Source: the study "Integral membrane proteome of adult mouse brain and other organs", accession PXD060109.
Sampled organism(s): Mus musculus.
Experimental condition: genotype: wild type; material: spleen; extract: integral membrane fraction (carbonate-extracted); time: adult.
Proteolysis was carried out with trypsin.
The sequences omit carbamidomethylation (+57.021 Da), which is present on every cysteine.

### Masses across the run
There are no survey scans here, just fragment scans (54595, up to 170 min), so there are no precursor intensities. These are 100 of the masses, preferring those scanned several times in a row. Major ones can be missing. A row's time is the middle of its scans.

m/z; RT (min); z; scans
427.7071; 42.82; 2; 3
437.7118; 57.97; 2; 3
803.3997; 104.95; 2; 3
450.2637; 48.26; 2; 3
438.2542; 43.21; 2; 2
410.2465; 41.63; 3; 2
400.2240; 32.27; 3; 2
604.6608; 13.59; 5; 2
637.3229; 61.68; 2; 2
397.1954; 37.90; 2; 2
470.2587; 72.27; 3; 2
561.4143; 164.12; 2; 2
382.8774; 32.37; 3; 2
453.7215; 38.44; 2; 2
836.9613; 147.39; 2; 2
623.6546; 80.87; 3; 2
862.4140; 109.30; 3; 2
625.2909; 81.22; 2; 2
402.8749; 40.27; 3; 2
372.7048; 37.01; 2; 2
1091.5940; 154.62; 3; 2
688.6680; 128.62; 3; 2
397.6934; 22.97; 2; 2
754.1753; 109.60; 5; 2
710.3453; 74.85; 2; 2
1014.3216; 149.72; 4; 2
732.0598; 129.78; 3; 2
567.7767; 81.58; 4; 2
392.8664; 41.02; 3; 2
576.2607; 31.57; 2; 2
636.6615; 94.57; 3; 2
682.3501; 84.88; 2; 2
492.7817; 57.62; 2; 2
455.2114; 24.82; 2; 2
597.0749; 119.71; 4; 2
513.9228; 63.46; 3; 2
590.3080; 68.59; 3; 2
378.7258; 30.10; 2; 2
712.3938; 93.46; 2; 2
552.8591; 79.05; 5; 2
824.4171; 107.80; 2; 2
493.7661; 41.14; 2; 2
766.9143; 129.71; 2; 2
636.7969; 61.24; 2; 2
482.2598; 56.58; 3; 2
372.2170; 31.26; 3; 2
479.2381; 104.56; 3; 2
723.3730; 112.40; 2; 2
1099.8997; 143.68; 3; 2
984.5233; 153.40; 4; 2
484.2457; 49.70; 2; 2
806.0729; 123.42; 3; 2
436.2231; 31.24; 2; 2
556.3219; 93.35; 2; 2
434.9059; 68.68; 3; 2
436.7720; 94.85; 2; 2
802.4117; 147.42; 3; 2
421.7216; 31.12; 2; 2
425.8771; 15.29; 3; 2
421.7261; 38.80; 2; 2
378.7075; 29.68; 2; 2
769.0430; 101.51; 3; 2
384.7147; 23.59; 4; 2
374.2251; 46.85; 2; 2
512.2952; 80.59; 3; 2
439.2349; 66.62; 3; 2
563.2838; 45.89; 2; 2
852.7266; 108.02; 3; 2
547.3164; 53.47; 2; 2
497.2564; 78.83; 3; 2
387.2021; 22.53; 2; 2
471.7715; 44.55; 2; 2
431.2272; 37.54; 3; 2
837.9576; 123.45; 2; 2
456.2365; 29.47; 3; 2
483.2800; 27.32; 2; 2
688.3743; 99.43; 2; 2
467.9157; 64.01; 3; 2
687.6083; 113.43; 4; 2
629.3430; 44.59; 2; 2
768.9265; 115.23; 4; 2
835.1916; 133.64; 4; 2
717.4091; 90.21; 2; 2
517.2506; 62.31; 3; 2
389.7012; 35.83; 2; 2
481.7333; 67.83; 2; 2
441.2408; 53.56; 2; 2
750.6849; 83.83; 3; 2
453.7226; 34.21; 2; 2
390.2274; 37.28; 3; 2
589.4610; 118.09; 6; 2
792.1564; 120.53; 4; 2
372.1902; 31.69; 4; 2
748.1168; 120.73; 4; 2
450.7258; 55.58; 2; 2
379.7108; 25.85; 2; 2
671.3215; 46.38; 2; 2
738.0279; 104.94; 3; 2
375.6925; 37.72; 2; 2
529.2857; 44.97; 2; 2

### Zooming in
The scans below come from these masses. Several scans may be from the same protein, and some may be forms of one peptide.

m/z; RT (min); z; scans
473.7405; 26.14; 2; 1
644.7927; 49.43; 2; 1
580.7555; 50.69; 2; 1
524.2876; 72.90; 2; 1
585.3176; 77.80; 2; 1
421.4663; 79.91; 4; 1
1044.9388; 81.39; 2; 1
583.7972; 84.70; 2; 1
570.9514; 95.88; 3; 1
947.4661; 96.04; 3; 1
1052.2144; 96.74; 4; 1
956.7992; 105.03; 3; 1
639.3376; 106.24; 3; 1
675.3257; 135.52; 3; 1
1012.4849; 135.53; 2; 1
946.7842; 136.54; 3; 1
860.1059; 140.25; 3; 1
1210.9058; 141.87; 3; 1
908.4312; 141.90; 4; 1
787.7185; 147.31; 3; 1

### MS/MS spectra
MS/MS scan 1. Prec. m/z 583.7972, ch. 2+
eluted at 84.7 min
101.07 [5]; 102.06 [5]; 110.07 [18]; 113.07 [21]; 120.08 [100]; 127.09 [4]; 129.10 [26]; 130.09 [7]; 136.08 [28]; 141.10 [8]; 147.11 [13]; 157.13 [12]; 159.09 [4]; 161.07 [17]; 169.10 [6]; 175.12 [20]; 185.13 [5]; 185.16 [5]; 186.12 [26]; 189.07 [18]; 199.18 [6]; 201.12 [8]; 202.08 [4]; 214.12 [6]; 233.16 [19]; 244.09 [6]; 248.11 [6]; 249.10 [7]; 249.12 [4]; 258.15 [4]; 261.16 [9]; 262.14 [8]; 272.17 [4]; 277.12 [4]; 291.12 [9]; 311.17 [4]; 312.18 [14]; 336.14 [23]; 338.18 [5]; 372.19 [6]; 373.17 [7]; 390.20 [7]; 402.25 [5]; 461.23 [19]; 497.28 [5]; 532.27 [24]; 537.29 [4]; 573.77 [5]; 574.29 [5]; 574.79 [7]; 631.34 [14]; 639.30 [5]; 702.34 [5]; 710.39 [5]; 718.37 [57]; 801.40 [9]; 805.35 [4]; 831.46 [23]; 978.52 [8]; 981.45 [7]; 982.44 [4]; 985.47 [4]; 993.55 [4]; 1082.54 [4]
Best hit: GMFLSVAAQDK
Est. probability: 0.99
Fragment matches:
m/z 101.07: imm Q
m/z 120.08: imm F
m/z 129.10: y1-H2O
m/z 130.09: y1-NH3
m/z 147.11: y1
m/z 161.07: a2
m/z 189.07: b2
m/z 201.12: LS internal
m/z 233.16: FL-CO internal
m/z 244.09: QD internal
m/z 258.15: SVA internal
m/z 261.16: FL internal
m/z 262.14: y2
m/z 336.14: b3
m/z 372.19: y3-H2O
m/z 373.17: y3-NH3
m/z 390.20: y3
m/z 461.23: y4
m/z 532.27: y5
m/z 574.79: precursor-H2O^2
m/z 631.34: y6
m/z 718.37: y7
m/z 831.46: y8
m/z 978.52: y9

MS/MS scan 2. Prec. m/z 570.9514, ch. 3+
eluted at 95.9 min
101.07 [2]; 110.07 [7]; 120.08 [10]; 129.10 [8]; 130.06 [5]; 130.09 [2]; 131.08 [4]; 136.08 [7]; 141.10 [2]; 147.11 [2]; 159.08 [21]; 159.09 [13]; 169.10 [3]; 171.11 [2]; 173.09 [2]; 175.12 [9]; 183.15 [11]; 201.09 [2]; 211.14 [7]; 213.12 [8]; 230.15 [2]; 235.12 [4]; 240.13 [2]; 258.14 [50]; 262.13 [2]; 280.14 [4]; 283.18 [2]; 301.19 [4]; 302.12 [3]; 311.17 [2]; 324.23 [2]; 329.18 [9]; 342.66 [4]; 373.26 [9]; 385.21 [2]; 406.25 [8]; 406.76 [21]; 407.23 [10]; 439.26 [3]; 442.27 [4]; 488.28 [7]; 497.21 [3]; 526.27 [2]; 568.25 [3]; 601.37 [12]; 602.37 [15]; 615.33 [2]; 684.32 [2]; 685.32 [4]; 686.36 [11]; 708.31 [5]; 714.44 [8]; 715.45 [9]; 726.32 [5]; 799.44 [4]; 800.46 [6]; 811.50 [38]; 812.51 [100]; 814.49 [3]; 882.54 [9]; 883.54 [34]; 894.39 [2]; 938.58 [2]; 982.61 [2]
Best hit: [Formyl]-SFPHAGTWLAAHPYK
Est. probability: 0.60
Runners-up: S[Formyl]FPHAGTWLAAHPYK (0.10)
The peaks do not settle the modification site.
Fragment matches (top candidate):
m/z 110.07: imm H
m/z 120.08: imm F
m/z 129.10: y1-H2O
m/z 130.09: y1-NH3
m/z 136.08: imm Y
m/z 147.11: y1
m/z 159.09: imm W
m/z 407.23: y3
m/z 497.21: b4
m/z 568.25: b5
m/z 615.33: y5
m/z 686.36: y6
m/z 708.31: b7-H2O
m/z 726.32: b7
m/z 799.44: y7
m/z 894.39: b8-H2O

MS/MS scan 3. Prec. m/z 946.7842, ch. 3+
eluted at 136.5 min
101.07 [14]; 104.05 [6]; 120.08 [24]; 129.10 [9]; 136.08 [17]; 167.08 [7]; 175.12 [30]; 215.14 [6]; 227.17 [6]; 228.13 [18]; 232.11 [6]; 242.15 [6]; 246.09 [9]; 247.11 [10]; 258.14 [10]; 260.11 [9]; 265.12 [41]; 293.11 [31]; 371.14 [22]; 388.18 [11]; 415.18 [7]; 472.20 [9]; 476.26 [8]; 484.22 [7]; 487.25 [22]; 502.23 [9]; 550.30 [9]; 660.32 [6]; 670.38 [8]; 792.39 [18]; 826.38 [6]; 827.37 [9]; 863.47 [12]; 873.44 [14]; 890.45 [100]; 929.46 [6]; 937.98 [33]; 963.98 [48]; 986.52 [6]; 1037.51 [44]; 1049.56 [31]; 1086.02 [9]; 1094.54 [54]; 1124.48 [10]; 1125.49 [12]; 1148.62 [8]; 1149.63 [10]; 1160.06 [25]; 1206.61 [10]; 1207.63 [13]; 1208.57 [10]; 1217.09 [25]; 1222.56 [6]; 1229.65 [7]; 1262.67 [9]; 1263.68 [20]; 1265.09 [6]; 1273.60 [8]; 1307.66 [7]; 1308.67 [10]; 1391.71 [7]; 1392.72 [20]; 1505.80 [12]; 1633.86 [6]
Best hit: EYLNMNFFPVGTIVEYECRPGFR
Est. probability: 0.90
Fragment matches:
m/z 104.05: imm M
m/z 120.08: imm F
m/z 136.08: imm Y
m/z 175.12: y1
m/z 215.14: TI internal
m/z 228.13: LN internal
m/z 246.09: NM internal
m/z 258.14: VGT internal
m/z 265.12: a2
m/z 293.11: b2
m/z 476.26: y4
m/z 502.23: b4-H2O
m/z 792.39: y6
m/z 890.45: y15^2
m/z 963.98: y16^2
m/z 1037.51: y17^2
m/z 1086.02: y18-NH3^2
m/z 1094.54: y18^2
m/z 1160.06: y19^2
m/z 1208.57: y20-NH3^2
m/z 1217.09: y20^2
m/z 1265.09: y21-NH3^2
m/z 1273.60: y21^2
Likely interfering peptide: QMQLENVSVALEFLDR [z=2] - b2 260.11, y4 550.30, y7 863.47, y9 1049.56, y10 1148.62, y11 1262.67

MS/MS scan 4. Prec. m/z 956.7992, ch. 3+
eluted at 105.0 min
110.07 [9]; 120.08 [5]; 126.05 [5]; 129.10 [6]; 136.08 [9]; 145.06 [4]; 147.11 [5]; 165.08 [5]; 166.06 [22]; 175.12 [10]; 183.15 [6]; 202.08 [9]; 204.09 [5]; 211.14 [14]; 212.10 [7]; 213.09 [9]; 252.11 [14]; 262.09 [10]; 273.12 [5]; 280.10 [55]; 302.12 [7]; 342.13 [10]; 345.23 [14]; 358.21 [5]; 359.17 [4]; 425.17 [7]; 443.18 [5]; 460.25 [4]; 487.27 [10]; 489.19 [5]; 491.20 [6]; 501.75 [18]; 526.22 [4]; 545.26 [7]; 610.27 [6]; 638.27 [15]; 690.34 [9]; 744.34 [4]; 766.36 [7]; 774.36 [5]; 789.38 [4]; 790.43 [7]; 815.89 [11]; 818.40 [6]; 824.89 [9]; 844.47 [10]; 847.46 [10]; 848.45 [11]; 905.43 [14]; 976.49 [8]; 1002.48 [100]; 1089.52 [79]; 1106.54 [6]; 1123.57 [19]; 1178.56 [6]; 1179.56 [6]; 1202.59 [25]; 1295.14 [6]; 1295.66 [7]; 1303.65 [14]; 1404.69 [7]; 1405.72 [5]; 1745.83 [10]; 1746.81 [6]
Best hit: [Formyl]-HNPNFKPLFPDETTLSPSQTEDVAR
Est. probability: 0.90
Fragment matches:
m/z 110.07: imm H
m/z 120.08: imm F
m/z 166.06: b1
m/z 175.12: y1
m/z 183.15: PL-CO internal
m/z 211.14: PL internal
m/z 212.10: NP internal
m/z 213.09: PD internal
m/z 252.11: a2
m/z 262.09: b2-H2O
m/z 280.10: b2
m/z 342.13: PDE internal
m/z 345.23: y3
m/z 358.21: PLF internal
m/z 443.18: PDET internal
m/z 460.25: y4
m/z 487.27: PNFK internal
m/z 489.19: FPDE internal
m/z 491.20: b4
m/z 501.75: y9^2
m/z 545.26: y10^2
m/z 610.27: a5
m/z 638.27: b5
m/z 690.34: y6
m/z 766.36: b6
m/z 774.36: b13-H2O^2
m/z 815.89: y15-H2O^2
m/z 818.40: y7
m/z 824.89: y15^2
m/z 905.43: y8
m/z 976.49: b8
m/z 1002.48: y9
m/z 1089.52: y10
m/z 1106.54: b9-NH3
m/z 1123.57: b9
m/z 1202.59: y11
m/z 1295.14: y23^2
m/z 1303.65: y12
m/z 1404.69: y13
m/z 1745.83: y16

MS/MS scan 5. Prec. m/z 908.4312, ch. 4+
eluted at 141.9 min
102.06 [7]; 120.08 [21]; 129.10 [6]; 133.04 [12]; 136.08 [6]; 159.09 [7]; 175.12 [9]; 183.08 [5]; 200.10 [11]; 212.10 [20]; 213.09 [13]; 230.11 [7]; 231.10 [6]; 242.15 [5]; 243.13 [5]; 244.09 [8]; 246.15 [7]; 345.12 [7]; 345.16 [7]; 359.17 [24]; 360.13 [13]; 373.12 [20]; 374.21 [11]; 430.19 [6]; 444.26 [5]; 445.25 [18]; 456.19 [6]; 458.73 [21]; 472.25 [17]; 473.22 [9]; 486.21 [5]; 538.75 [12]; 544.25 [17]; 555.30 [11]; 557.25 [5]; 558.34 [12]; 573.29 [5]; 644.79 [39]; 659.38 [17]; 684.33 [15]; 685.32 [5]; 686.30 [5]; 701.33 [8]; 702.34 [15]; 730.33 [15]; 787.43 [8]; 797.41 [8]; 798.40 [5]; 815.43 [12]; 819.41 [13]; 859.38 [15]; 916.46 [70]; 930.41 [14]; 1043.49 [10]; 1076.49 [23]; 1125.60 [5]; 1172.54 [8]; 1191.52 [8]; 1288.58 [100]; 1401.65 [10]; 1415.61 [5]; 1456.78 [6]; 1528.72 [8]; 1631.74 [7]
Best hit: AQCLAWEALEDQLPNFLTELPDCPCTLAQAR
Est. probability: 0.99
Fragment matches:
m/z 102.06: imm E
m/z 120.08: imm F
m/z 133.04: imm C(cam)
m/z 159.09: imm W
m/z 175.12: y1
m/z 183.08: b2-NH3
m/z 200.10: b2
m/z 212.10: PN internal
m/z 213.09: PD internal
m/z 231.10: TE internal
m/z 242.15: QL internal
m/z 243.13: LE internal
m/z 244.09: DQ internal
m/z 246.15: y2
m/z 345.16: CLA internal
m/z 359.17: PNF internal
m/z 360.13: b3
m/z 373.12: PDC internal
m/z 374.21: y3
m/z 445.25: y4
m/z 456.19: b4-NH3
m/z 458.73: y8^2
m/z 472.25: LPNF internal
m/z 473.22: b4
m/z 538.75: y9^2
m/z 544.25: b5
m/z 558.34: y5
m/z 644.79: y11^2
m/z 659.38: y6
m/z 701.33: y12^2
m/z 702.34: a6
m/z 730.33: b6
m/z 819.41: y7
m/z 859.38: b7
m/z 916.46: y8
m/z 930.41: b8
m/z 1043.49: b9
m/z 1076.49: y9
m/z 1172.54: b10
m/z 1191.52: y10
m/z 1288.58: y11
m/z 1401.65: y12
m/z 1415.61: b12
m/z 1528.72: b13
m/z 1631.74: y14

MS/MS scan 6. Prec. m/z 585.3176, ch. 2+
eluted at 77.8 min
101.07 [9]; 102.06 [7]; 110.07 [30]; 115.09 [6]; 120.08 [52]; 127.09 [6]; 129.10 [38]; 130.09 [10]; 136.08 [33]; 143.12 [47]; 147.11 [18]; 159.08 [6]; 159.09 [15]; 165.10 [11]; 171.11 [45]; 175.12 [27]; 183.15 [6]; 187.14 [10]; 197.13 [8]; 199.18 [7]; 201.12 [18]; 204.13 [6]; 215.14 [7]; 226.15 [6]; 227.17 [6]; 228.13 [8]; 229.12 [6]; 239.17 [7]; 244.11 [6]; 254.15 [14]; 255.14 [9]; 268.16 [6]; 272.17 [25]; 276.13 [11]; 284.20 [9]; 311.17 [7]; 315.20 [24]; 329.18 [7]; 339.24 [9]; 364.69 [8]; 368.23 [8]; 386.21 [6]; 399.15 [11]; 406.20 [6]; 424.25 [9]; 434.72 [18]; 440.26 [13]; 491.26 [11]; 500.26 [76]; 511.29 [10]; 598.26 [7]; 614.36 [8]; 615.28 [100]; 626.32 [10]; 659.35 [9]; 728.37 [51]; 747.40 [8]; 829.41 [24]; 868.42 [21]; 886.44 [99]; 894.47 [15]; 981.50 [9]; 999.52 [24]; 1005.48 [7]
Best hit: GLLGTLN[Deamidated]NNPR
Est. probability: 0.95
Fragment matches:
m/z 143.12: a2
m/z 159.08: GT internal
m/z 171.11: b2
m/z 175.12: y1
m/z 187.14: TL-CO internal
m/z 197.13: TL-H2O internal
m/z 199.18: LL-CO internal
m/z 201.12: LN[Deamidated]-CO internal
m/z 215.14: TL internal
m/z 227.17: LL internal
m/z 229.12: LN[Deamidated] internal
m/z 255.14: y2-NH3
m/z 272.17: y2
m/z 284.20: b3
m/z 364.69: y6^2
m/z 386.21: y3
m/z 406.20: y7-H2O^2
m/z 424.25: b5-H2O
m/z 434.72: y8-H2O^2
m/z 491.26: y9-H2O^2
m/z 500.26: y4
m/z 598.26: y5-NH3
m/z 615.28: y5
m/z 728.37: y6
m/z 829.41: y7
m/z 868.42: y8-H2O
m/z 886.44: y8
m/z 981.50: y9-H2O
m/z 999.52: y9

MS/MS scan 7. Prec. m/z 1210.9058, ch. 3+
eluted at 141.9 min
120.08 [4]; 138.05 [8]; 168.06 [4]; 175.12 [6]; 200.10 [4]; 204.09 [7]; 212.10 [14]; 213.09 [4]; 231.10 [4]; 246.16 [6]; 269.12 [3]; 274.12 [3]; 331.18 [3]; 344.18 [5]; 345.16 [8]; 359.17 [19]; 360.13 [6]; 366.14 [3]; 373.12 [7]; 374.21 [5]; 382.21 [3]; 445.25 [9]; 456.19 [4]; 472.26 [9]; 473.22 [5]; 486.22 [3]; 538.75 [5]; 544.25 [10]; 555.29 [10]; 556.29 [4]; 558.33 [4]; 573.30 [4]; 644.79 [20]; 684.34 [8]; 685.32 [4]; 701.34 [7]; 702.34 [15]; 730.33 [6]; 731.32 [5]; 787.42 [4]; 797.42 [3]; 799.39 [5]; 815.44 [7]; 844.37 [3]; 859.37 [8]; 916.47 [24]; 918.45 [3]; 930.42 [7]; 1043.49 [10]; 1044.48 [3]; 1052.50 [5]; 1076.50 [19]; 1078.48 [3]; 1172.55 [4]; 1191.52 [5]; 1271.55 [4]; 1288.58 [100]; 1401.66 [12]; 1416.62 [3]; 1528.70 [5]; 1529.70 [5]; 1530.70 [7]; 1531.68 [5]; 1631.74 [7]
Same neutral mass as scan 5, in a different charge state and at about the same time. Shared peaks include scan 5's y9, y9^2, y10, y11, y11^2, y12, y12^2 and y14.
Best hit: AQCLAWEALEDQLPNFLTELPDCPCTLAQAR
Est. probability: 0.99
Fragment matches:
m/z 120.08: imm F
m/z 175.12: y1
m/z 200.10: b2
m/z 212.10: PN internal
m/z 213.09: PD internal
m/z 231.10: TE internal
m/z 246.16: y2
m/z 274.12: CL internal
m/z 344.18: LTE internal
m/z 345.16: CLA internal
m/z 359.17: PNF internal
m/z 360.13: b3
m/z 373.12: PDC internal
m/z 374.21: y3
m/z 445.25: y4
m/z 456.19: b4-NH3
m/z 472.26: LPNF internal
m/z 473.22: b4
m/z 486.22: LEDQ internal
m/z 538.75: y9^2
m/z 544.25: b5
m/z 558.33: y5
m/z 573.30: PNFLT internal
m/z 644.79: y11^2
m/z 701.34: y12^2
m/z 702.34: a6
m/z 730.33: b6
m/z 859.37: b7
m/z 916.47: y8
m/z 930.42: b8
m/z 1043.49: b9
m/z 1076.50: y9
m/z 1172.55: b10
m/z 1191.52: y10
m/z 1271.55: y11-NH3
m/z 1288.58: y11
m/z 1401.66: y12
m/z 1528.70: b13
m/z 1529.70: b13 iso1
m/z 1530.70: y13
m/z 1631.74: y14

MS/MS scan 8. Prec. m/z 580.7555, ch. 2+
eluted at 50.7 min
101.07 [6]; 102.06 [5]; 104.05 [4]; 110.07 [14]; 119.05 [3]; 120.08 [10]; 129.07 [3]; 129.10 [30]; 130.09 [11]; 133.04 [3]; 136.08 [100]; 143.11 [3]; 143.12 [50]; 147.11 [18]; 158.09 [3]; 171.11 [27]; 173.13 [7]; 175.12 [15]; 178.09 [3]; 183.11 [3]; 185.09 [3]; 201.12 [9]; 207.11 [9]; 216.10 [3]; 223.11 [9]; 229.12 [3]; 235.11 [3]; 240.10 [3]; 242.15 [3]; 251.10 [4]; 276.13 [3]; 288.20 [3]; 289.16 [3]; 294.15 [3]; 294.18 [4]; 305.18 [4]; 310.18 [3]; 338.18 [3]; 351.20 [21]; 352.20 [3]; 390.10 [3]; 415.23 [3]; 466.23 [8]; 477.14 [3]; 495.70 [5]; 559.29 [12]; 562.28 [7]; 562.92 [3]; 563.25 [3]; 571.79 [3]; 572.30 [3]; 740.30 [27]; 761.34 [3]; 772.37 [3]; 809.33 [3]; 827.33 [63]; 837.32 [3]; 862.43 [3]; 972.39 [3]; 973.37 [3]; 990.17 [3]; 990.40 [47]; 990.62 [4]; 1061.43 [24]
Best hit: VAYSCNN[Deamidated]GFK
Est. probability: 0.99
Fragment matches:
m/z 120.08: imm F
m/z 129.10: y1-H2O
m/z 130.09: y1-NH3
m/z 133.04: imm C(cam)
m/z 136.08: imm Y
m/z 143.12: a2
m/z 147.11: y1
m/z 171.11: b2
m/z 207.11: AY-CO internal
m/z 223.11: YS-CO internal
m/z 235.11: AY internal
m/z 251.10: YS internal
m/z 294.18: y2
m/z 351.20: y3
m/z 390.10: CNN[Deamidated] internal
m/z 466.23: y4
m/z 495.70: y8^2
m/z 563.25: y5-NH3
m/z 740.30: y6
m/z 809.33: y7-H2O
m/z 827.33: y7
m/z 972.39: y8-H2O
m/z 973.37: y8-NH3
m/z 990.40: y8
m/z 1061.43: y9

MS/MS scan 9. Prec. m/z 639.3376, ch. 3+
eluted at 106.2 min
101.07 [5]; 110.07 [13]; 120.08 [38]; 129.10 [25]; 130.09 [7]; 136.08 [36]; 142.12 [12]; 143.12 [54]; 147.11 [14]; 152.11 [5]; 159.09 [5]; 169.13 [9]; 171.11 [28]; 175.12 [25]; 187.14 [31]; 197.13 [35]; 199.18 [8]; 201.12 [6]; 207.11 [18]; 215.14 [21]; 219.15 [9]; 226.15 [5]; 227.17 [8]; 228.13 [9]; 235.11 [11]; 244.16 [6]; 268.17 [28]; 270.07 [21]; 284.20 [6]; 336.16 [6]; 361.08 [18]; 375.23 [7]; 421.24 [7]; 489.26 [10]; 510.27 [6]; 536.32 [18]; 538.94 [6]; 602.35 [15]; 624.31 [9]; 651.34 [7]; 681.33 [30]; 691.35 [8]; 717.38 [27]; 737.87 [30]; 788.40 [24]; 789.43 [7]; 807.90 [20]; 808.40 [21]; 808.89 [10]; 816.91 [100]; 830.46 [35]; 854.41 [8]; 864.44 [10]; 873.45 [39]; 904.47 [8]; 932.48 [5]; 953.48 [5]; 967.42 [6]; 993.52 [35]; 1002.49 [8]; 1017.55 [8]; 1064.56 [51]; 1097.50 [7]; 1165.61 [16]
Relative to scan 6, the neutral mass is about 746.37 Da heavier. The peaks in common include that scan's b2, b3 and y1. Moved by the same mass, divided by the ion's charge: that scan's y6^2 to 737.87 (y12^2 here).
Best hit: GLLGTLNNNPRDDFTLR
Est. probability: 0.99
Fragment matches:
m/z 120.08: imm F
m/z 143.12: a2
m/z 171.11: b2
m/z 175.12: y1
m/z 199.18: LL-CO internal
m/z 227.17: LL internal
m/z 228.13: LN internal
m/z 284.20: b3
m/z 510.27: y8^2
m/z 536.32: y4
m/z 624.31: y10^2
m/z 651.34: y5
m/z 681.33: y11^2
m/z 737.87: y12^2
m/z 788.40: y13^2
m/z 807.90: y14-H2O^2
m/z 808.40: y14-NH3^2
m/z 816.91: y14^2
m/z 864.44: y15-H2O^2
m/z 873.45: y15^2
m/z 904.47: y7-H2O
m/z 1002.49: y8-NH3
Likely interfering peptide: LTAYLDLNLDK [z=2] - y1 147.11, b2 215.14, y3 375.23, y4 489.26, y5 602.35, y6 717.38, y7 830.46, y8 993.52, y9 1064.56, y10 1165.61

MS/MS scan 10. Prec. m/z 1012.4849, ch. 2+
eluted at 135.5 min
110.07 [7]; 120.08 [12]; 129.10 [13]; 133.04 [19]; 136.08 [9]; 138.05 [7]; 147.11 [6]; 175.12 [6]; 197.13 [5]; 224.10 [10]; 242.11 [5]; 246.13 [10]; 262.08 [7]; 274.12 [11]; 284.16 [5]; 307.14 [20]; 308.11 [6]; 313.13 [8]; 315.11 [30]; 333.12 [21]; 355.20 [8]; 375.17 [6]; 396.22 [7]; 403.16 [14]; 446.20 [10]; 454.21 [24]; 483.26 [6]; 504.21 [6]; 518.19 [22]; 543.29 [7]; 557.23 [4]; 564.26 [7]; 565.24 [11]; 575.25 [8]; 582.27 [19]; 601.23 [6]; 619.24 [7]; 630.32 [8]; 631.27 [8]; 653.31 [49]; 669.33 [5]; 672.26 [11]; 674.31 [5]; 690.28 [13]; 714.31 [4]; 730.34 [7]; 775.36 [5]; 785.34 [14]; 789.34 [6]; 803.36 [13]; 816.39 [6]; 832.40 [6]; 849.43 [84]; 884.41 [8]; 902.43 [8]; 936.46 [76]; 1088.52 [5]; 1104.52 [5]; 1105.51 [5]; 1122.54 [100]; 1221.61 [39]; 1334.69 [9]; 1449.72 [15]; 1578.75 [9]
Best hit: ATCLEDLVWSPVAQFCK
Est. probability: 0.99
Fragment matches:
m/z 120.08: imm F
m/z 129.10: y1-H2O
m/z 133.04: imm C(cam)
m/z 147.11: y1
m/z 197.13: PV internal
m/z 246.13: CL-CO internal
m/z 262.08: TC internal
m/z 274.12: CL internal
m/z 284.16: SPV internal
m/z 307.14: y2
m/z 308.11: FC internal
m/z 315.11: b3-H2O
m/z 333.12: b3
m/z 355.20: SPVA internal
m/z 375.17: TCL internal
m/z 396.22: PVAQ internal
m/z 403.16: CLE internal
m/z 446.20: b4
m/z 454.21: y3
m/z 504.21: TCLE internal
m/z 518.19: CLED internal
m/z 543.29: PVAQF internal
m/z 557.23: b5-H2O
m/z 564.26: y4-H2O
m/z 565.24: y4-NH3
m/z 575.25: b5
m/z 582.27: y4
m/z 653.31: y5
m/z 690.28: b6
m/z 775.36: a7
m/z 803.36: b7
m/z 832.40: y7-NH3
m/z 849.43: y7
m/z 884.41: b8-H2O
m/z 902.43: b8
m/z 936.46: y8
m/z 1105.51: y9-NH3
m/z 1122.54: y9
m/z 1221.61: y10
m/z 1334.69: y11
m/z 1449.72: y12
m/z 1578.75: y13

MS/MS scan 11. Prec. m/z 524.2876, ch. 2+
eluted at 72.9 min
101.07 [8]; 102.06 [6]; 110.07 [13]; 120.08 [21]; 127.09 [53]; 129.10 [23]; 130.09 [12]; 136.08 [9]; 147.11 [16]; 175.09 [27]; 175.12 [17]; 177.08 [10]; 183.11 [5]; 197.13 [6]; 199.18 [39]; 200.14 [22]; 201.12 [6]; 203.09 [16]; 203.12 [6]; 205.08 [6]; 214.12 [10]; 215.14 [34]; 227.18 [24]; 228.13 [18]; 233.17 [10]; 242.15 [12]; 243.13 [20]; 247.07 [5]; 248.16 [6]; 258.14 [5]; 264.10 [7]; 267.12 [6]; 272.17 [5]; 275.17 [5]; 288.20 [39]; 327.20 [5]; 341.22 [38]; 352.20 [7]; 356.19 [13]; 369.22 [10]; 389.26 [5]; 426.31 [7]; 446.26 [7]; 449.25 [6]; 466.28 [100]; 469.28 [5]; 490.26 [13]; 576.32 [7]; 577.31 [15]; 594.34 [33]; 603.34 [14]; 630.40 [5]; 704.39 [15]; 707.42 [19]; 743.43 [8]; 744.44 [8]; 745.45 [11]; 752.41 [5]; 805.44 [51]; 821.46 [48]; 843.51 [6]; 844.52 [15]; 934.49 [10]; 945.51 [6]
Best hit: LETTLSDLR
Est. probability: 0.99
Fragment matches:
m/z 102.06: imm E
m/z 175.12: y1
m/z 215.14: a2
m/z 243.13: b2
m/z 288.20: y2
m/z 490.26: y4
m/z 603.34: y5
m/z 704.39: y6
m/z 805.44: y7
m/z 934.49: y8

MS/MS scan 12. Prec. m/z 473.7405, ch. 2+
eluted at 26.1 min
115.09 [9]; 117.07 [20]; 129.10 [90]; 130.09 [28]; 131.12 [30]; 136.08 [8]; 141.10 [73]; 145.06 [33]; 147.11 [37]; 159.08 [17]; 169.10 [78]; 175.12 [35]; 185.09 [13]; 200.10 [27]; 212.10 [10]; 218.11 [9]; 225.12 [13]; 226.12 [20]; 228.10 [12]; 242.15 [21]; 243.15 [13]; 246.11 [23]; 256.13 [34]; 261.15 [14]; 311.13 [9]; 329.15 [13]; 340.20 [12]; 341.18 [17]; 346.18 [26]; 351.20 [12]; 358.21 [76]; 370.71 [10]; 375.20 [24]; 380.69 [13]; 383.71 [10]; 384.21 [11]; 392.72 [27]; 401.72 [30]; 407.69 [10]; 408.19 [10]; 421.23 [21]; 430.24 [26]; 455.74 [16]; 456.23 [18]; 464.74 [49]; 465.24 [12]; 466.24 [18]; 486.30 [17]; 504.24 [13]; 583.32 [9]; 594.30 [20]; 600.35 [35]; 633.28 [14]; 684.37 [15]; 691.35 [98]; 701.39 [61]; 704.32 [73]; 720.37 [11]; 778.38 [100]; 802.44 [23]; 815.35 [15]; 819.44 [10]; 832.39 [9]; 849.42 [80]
Best hit: PASPQYQR
Est. probability: 0.99
Fragment matches:
m/z 136.08: imm Y
m/z 141.10: a2
m/z 169.10: b2
m/z 175.12: y1
m/z 256.13: b3
m/z 346.18: y5^2
m/z 380.69: y6-H2O^2
m/z 466.24: y3
m/z 594.30: y4
m/z 691.35: y5
m/z 778.38: y6
m/z 832.39: y7-NH3
m/z 849.42: y7

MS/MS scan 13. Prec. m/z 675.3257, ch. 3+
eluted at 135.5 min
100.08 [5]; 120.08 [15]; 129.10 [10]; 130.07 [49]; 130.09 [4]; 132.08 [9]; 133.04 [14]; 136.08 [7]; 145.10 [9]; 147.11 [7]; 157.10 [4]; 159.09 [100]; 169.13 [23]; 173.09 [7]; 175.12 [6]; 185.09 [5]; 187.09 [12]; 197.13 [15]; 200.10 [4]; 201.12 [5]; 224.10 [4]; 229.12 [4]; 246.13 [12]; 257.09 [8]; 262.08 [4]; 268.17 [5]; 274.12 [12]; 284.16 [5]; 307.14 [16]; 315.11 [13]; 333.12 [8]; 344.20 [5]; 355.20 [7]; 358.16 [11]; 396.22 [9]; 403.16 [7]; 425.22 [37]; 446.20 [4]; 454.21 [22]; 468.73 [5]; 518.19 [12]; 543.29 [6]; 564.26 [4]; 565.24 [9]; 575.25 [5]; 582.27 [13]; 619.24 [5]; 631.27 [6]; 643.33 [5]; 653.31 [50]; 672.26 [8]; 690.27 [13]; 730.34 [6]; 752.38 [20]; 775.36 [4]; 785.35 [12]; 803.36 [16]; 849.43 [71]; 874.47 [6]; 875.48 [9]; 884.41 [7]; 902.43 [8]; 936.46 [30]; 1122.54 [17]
The same neutral mass as scan 10, in a different charge state and at about the same time. Shared peaks include that scan's y1, y2, y3, y4, y5, y7, y8 and y9.
Best hit: ATCLEDLVWSPVAQFCK
Est. probability: 0.99
Fragment matches:
m/z 120.08: imm F
m/z 129.10: y1-H2O
m/z 130.09: y1-NH3
m/z 133.04: imm C(cam)
m/z 145.10: a2
m/z 147.11: y1
m/z 157.10: SP-CO internal
m/z 159.09: imm W
m/z 169.13: PV-CO internal
m/z 173.09: b2
m/z 185.09: SP internal
m/z 197.13: PV internal
m/z 200.10: AQ internal
m/z 201.12: DL-CO internal
m/z 229.12: DL internal
m/z 246.13: CL-CO internal
m/z 262.08: TC internal
m/z 268.17: PVA internal
m/z 274.12: CL internal
m/z 284.16: SPV internal
m/z 307.14: y2
m/z 315.11: b3-H2O
m/z 333.12: b3
m/z 355.20: SPVA internal
m/z 358.16: LED internal
m/z 396.22: PVAQ internal
m/z 403.16: CLE internal
m/z 425.22: y7^2
m/z 446.20: b4
m/z 454.21: y3
m/z 468.73: y8^2
m/z 518.19: CLED internal
m/z 543.29: PVAQF internal
m/z 564.26: y4-H2O
m/z 565.24: y4-NH3
m/z 575.25: b5
m/z 582.27: y4
m/z 653.31: y5
m/z 672.26: b6-H2O
m/z 690.27: b6
m/z 752.38: y6
m/z 775.36: a7
m/z 785.35: b7-H2O
m/z 803.36: b7
m/z 849.43: y7
m/z 884.41: b8-H2O
m/z 902.43: b8
m/z 936.46: y8
m/z 1122.54: y9

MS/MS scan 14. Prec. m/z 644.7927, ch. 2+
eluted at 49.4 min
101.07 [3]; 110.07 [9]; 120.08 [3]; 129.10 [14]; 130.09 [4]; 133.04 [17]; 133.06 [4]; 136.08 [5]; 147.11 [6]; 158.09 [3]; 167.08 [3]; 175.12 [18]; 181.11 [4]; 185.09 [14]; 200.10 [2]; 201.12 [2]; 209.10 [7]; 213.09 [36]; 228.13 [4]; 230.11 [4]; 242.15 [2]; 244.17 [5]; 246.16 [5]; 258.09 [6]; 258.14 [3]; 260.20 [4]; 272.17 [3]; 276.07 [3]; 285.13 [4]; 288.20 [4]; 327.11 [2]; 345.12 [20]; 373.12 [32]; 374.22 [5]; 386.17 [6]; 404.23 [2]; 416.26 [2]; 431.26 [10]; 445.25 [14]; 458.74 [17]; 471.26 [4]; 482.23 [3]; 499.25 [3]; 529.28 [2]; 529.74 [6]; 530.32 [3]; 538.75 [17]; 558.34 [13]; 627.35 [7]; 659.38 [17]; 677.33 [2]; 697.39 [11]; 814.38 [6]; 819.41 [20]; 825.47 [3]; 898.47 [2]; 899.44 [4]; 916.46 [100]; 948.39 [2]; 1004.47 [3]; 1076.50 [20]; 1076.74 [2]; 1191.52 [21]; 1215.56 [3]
Against scan 7, this peptide measures about 2342.12 Da lighter. The peaks in common include scan 7's y2, y3, y4, y5, y8, y9, y9^2 and y10.
Best hit: PDCPCTLAQAR
Est. probability: 0.99
Fragment matches:
m/z 101.07: imm Q
m/z 133.04: imm C(cam)
m/z 158.09: y1-NH3
m/z 175.12: y1
m/z 185.09: a2
m/z 200.10: AQ internal
m/z 213.09: b2
m/z 246.16: y2
m/z 258.09: CP internal
m/z 276.07: DC internal
m/z 345.12: a3
m/z 373.12: b3
m/z 374.22: y3
m/z 445.25: y4
m/z 458.74: y8^2
m/z 529.74: y9-H2O^2
m/z 538.75: y9^2
m/z 558.34: y5
m/z 659.38: y6
m/z 819.41: y7
m/z 899.44: y8-NH3
m/z 916.46: y8
m/z 1076.50: y9
m/z 1191.52: y10

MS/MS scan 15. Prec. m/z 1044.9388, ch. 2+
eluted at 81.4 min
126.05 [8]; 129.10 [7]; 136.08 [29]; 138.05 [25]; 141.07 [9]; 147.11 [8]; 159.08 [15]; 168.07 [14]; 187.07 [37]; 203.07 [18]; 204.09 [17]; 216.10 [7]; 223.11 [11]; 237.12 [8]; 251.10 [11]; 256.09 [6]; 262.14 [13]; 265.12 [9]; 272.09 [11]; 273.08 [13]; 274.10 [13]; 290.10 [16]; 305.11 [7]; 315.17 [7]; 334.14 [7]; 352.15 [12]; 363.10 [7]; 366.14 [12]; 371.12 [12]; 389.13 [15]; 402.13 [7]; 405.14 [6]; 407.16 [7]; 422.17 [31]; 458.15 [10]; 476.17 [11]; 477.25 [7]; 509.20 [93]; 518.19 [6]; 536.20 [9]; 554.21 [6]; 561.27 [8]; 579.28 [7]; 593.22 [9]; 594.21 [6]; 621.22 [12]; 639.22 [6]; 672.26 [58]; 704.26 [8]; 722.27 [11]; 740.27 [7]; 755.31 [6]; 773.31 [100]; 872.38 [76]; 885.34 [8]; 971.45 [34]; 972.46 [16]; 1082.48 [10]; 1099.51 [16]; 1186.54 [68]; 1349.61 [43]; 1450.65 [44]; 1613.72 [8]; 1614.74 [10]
Best hit: GESDSYTYSQVVTYSCDK
Est. probability: 0.99
Fragment matches:
m/z 129.10: y1-H2O
m/z 136.08: imm Y
m/z 147.11: y1
m/z 159.08: a2
m/z 187.07: b2
m/z 203.07: SD internal
m/z 216.10: SQ internal
m/z 223.11: SY-CO internal
m/z 237.12: YT-CO internal
m/z 251.10: SY internal
m/z 256.09: b3-H2O
m/z 262.14: y2
m/z 265.12: YT internal
m/z 272.09: SDS-H2O internal
m/z 274.10: b3
m/z 290.10: SDS internal
m/z 315.17: SQV internal
m/z 334.14: SYT-H2O internal
m/z 352.15: SYT internal
m/z 363.10: SCD internal
m/z 371.12: b4-H2O
m/z 389.13: b4
m/z 405.14: y3-NH3
m/z 422.17: y3
m/z 458.15: b5-H2O
m/z 476.17: b5
m/z 509.20: y4
m/z 621.22: b6-H2O
m/z 639.22: b6
m/z 672.26: y5
m/z 722.27: b7-H2O
m/z 740.27: b7
m/z 755.31: y6-H2O
m/z 773.31: y6
m/z 872.38: y7
m/z 971.45: y8
m/z 1082.48: y9-NH3
m/z 1099.51: y9
m/z 1186.54: y10
m/z 1349.61: y11
m/z 1450.65: y12
m/z 1613.72: y13
m/z 1614.74: y13 iso1

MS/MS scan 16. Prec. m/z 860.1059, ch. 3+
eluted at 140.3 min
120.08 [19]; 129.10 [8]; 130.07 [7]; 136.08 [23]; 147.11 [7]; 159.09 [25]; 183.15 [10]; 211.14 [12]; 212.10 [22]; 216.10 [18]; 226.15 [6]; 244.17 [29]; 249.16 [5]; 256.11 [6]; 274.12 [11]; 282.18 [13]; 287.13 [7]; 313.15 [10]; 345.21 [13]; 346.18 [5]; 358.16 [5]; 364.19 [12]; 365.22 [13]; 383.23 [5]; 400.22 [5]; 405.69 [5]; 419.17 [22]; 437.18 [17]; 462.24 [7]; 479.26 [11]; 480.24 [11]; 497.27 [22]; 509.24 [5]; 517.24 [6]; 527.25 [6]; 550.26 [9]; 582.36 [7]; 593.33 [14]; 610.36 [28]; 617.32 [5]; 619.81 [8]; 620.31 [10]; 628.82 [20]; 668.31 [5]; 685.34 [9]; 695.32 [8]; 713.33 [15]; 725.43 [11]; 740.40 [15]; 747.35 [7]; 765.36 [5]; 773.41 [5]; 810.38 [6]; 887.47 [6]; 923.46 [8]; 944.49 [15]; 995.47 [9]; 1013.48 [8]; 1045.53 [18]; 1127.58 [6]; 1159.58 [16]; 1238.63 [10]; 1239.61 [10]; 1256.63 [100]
Best hit: WSYLYPLATNIPNTGFFTFTPK
Est. probability: 0.99
Fragment matches:
m/z 120.08: imm F
m/z 129.10: y1-H2O
m/z 136.08: imm Y
m/z 147.11: y1
m/z 159.09: imm W
m/z 183.15: PL-CO internal
m/z 211.14: PL internal
m/z 212.10: PN internal
m/z 216.10: TN internal
m/z 226.15: y2-H2O
m/z 244.17: y2
m/z 256.11: b2-H2O
m/z 274.12: b2
m/z 282.18: PLA internal
m/z 287.13: ATN internal
m/z 313.15: PNT internal
m/z 345.21: y3
m/z 346.18: FTP internal
m/z 364.19: SYL internal
m/z 383.23: PLAT internal
m/z 400.22: LATN internal
m/z 419.17: b3-H2O
m/z 437.18: b3
m/z 497.27: PLATN internal
m/z 517.24: PNTGF internal
m/z 527.25: SYLY internal
m/z 550.26: b4
m/z 593.33: y5
m/z 610.36: PLATNI internal
m/z 619.81: y11-H2O^2
m/z 620.31: y11-NH3^2
m/z 628.82: y11^2
m/z 695.32: b5-H2O
m/z 713.33: b5
m/z 740.40: y6
m/z 810.38: b6
m/z 887.47: y7
m/z 923.46: b7
m/z 944.49: y8
m/z 1045.53: y9
m/z 1159.58: y10
m/z 1238.63: y11-H2O
m/z 1239.61: y11-NH3
m/z 1256.63: y11

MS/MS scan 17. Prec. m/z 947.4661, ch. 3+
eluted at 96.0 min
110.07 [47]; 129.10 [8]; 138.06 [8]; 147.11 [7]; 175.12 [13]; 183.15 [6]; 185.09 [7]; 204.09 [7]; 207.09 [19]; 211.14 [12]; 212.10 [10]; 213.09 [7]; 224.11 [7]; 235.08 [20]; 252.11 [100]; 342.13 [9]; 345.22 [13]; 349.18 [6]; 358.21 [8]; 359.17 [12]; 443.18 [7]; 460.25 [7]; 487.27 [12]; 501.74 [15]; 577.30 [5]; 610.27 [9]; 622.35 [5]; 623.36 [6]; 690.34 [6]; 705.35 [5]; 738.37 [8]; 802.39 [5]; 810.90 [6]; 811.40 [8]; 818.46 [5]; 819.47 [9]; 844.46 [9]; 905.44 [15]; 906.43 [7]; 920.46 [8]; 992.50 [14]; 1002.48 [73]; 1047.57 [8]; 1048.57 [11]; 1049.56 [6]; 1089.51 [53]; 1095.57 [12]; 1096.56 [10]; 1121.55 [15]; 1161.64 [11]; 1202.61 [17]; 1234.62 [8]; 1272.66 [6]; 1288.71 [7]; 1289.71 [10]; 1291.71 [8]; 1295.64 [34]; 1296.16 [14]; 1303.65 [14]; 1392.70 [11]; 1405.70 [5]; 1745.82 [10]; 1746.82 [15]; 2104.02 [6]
Compared with scan 4, the neutral mass is about 28.00 Da lighter. The peaks in common include that scan's y6, y8, y9, y9^2, y10, y11, y12 and y16. Shifted by that mass: that scan's b2 to 252.11, b5 to 610.27, b6 to 738.37, b9 to 1095.57.
Best hit: HNPNFKPLFPDETTLSPSQTEDVAR
Est. probability: 0.99
Fragment matches:
m/z 110.07: imm H
m/z 175.12: y1
m/z 183.15: PL-CO internal
m/z 185.09: SP internal
m/z 211.14: PL internal
m/z 212.10: NP internal
m/z 213.09: PD internal
m/z 224.11: a2
m/z 235.08: b2-NH3
m/z 252.11: b2
m/z 342.13: PDE internal
m/z 345.22: y3
m/z 358.21: PLF internal
m/z 359.17: PNF internal
m/z 443.18: PDET internal
m/z 460.25: y4
m/z 487.27: PNFK internal
m/z 501.74: y9^2
m/z 610.27: b5
m/z 690.34: y6
m/z 738.37: b6
m/z 810.90: b14-H2O^2
m/z 811.40: b14-H2O^2 iso1
m/z 905.44: y8
m/z 1002.48: y9
m/z 1089.51: y10
m/z 1095.57: b9
m/z 1202.61: y11
m/z 1303.65: y12
m/z 1745.82: y16
m/z 1746.82: y16 iso1

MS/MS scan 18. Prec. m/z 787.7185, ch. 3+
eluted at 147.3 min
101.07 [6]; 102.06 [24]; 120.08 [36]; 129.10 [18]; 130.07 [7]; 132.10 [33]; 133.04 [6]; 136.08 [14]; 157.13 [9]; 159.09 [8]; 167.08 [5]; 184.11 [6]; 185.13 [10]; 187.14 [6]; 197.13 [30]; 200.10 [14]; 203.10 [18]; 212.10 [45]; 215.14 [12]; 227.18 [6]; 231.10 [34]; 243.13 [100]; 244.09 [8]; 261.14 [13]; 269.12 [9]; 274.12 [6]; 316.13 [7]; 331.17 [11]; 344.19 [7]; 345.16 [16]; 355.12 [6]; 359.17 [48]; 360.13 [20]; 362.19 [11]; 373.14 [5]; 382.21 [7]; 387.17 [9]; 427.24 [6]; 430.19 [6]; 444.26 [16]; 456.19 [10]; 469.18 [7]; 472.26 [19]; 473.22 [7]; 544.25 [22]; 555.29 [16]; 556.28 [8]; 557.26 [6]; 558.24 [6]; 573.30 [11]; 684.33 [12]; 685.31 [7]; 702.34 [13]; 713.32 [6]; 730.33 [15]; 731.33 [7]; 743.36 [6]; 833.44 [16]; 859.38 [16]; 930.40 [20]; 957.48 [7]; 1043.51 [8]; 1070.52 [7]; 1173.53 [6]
Against scan 7, the neutral mass is about 1269.56 Da lighter. The peaks in common include that scan's b2, b3, b4, b5, b6, b7 and b9. Shifted by that mass: scan 7's y12 to 132.10 (y1 here), y13 to 261.14 (y2 here).
Best hit: AQCLAWEALEDQLPNFLTEL
Est. probability: 0.99
Fragment matches:
m/z 101.07: imm Q
m/z 102.06: imm E
m/z 120.08: imm F
m/z 132.10: y1
m/z 133.04: imm C(cam)
m/z 159.09: imm W
m/z 200.10: b2
m/z 243.13: y2-H2O
m/z 261.14: y2
m/z 344.19: y3-H2O
m/z 345.16: CLA internal
m/z 355.12: EDQ-H2O internal
m/z 359.17: PNF internal
m/z 360.13: b3
m/z 362.19: y3
m/z 373.14: EDQ internal
m/z 387.17: AWE internal
m/z 456.19: b4-NH3
m/z 472.26: LPNF internal
m/z 473.22: b4
m/z 544.25: b5
m/z 573.30: PNFLT internal
m/z 702.34: a6
m/z 713.32: b6-NH3
m/z 730.33: b6
m/z 833.44: y7
m/z 859.38: b7
m/z 1043.51: b9

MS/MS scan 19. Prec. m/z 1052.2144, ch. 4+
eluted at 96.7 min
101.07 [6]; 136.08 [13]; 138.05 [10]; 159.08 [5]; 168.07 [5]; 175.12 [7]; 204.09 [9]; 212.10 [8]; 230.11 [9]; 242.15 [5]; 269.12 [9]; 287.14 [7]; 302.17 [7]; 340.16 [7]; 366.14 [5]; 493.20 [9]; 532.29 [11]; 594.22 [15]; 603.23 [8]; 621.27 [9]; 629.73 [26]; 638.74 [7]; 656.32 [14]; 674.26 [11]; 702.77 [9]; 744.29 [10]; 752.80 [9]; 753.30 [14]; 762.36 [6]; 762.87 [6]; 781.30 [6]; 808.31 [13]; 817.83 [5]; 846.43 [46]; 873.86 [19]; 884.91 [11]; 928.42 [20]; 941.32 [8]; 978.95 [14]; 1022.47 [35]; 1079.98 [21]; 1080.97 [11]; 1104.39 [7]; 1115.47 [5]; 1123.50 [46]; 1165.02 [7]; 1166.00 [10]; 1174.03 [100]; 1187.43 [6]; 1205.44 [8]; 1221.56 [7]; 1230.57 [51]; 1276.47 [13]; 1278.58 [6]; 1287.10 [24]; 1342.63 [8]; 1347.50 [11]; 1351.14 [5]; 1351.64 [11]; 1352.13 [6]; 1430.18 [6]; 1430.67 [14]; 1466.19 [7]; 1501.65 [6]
Best hit: YGSGQQCCYTAAGTQLLTSDSTSGSTPDRGHDWGAPPYR
Est. probability: 0.99
Fragment matches:
m/z 101.07: imm Q
m/z 136.08: imm Y
m/z 159.08: GT internal
m/z 175.12: y1
m/z 212.10: TQ-H2O internal
m/z 230.11: TQ internal
m/z 242.15: QL internal
m/z 269.12: GTQ-H2O internal
m/z 287.14: GTQ internal
m/z 302.17: y5^2
m/z 493.20: b5
m/z 532.29: y4
m/z 621.27: b6
m/z 656.32: y11^2
m/z 753.30: a7
m/z 762.36: y13^2
m/z 781.30: b7
m/z 846.43: y7
m/z 884.91: y16^2
m/z 928.42: y17^2
m/z 941.32: b8
m/z 978.95: y18^2
m/z 1022.47: y19^2
m/z 1079.98: y20^2
m/z 1104.39: b9
m/z 1123.50: y21^2
m/z 1165.02: y22-H2O^2
m/z 1174.03: y22^2
m/z 1187.43: b10-H2O
m/z 1205.44: b10
m/z 1221.56: y23-H2O^2
m/z 1230.57: y23^2
m/z 1276.47: b11
m/z 1278.58: y24-NH3^2
m/z 1287.10: y24^2
m/z 1342.63: y25-NH3^2
m/z 1347.50: b12
m/z 1351.14: y25^2
m/z 1351.64: y25^2 iso1
m/z 1430.18: y27^2
m/z 1430.67: y27^2 iso1

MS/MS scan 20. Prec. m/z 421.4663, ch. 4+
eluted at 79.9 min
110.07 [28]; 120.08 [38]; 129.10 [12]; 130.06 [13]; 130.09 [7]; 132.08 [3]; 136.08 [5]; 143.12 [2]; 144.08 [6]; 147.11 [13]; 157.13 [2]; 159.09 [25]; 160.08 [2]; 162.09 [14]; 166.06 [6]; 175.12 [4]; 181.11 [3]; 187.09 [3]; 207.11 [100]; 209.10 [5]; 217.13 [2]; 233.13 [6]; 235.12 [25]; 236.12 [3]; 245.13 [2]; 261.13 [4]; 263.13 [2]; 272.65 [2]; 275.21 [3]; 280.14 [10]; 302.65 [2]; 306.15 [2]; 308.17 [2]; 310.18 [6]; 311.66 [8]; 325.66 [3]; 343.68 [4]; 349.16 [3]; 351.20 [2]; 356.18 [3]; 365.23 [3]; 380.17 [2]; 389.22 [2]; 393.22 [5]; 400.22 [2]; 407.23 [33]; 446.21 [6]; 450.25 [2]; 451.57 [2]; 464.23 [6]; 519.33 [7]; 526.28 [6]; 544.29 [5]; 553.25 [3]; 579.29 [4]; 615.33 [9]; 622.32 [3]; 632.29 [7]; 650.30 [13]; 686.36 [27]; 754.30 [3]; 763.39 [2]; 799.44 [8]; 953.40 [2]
Best hit: SFPHAGTWLAAHPYK
Est. probability: 0.99
Fragment matches:
m/z 110.07: imm H
m/z 120.08: imm F
m/z 129.10: y1-H2O
m/z 130.09: y1-NH3
m/z 136.08: imm Y
m/z 147.11: y1
m/z 159.09: imm W
m/z 181.11: HA-CO internal
m/z 207.11: a2
m/z 209.10: HA internal
m/z 217.13: FP-CO internal
m/z 235.12: PH internal
m/z 245.13: FP internal
m/z 272.65: y4^2
m/z 280.14: AAH internal
m/z 306.15: PHA internal
m/z 308.17: y5^2
m/z 310.18: y2
m/z 343.68: y6^2
m/z 389.22: y3-H2O
m/z 393.22: LAAH internal
m/z 400.22: y7^2
m/z 407.23: y3
m/z 464.23: PHAGT internal
m/z 526.28: y4-H2O
m/z 544.29: y4
m/z 615.33: y5
m/z 650.30: PHAGTW internal
m/z 686.36: y6
m/z 799.44: y7

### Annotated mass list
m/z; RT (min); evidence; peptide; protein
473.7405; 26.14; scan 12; PASPQYQR; Susd2
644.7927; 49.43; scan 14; PDCPCTLAQAR; Susd2
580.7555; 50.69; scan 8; VAYSCNN[Deamidated]GFK; Cd55 (or a close relative)
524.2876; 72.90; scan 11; LETTLSDLR; Susd2
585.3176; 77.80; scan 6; GLLGTLN[Deamidated]NNPR; Susd2
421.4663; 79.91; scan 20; SFPHAGTWLAAHPYK; Susd2
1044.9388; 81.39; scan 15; GESDSYTYSQVVTYSCDK; Cd55
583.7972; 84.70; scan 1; GMFLSVAAQDK; Susd2
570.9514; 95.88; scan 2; [Formyl]-SFPHAGTWLAAHPYK (uncertain); Susd2, if the peptide is right
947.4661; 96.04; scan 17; HNPNFKPLFPDETTLSPSQTEDVAR; Susd2
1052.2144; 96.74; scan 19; YGSGQQCCYTAAGTQLLTSDSTSGSTPDRGHDWGAPPYR; Susd2
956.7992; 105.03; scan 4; [Formyl]-HNPNFKPLFPDETTLSPSQTEDVAR; Susd2
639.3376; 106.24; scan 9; GLLGTLNNNPRDDFTLR; Susd2
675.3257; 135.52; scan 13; ATCLEDLVWSPVAQFCK; Cd55
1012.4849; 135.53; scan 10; ATCLEDLVWSPVAQFCK; Cd55
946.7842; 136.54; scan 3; EYLNMNFFPVGTIVEYECRPGFR; Cd55
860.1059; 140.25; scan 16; WSYLYPLATNIPNTGFFTFTPK; Susd2
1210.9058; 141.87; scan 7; AQCLAWEALEDQLPNFLTELPDCPCTLAQAR; Susd2
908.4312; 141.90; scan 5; AQCLAWEALEDQLPNFLTELPDCPCTLAQAR; Susd2
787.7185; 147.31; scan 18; AQCLAWEALEDQLPNFLTEL; Susd2

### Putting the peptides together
- Scans 1, 4, 5, 6, 7, 9, 11, 12, 14, 16, 17, 18, 19 and 20: 12 peptides of Sushi domain-containing protein 2 (Susd2, Q9DBX3). These scans cover residues 134-148, 211-240, 288-318, 357-395, 471-479, 545-555, 591-607 and 654-678 of its 820 residues. Scan 2 may belong here too.
- Scans 3, 8, 10, 13 and 15: 4 peptides of Complement decay-accelerating factor, GPI-anchored (Cd55, Q61475). These scans cover residues 61-70, 112-134, 143-159 and 238-255 of its 390 residues. 1 of the peptides could also come from a close relative.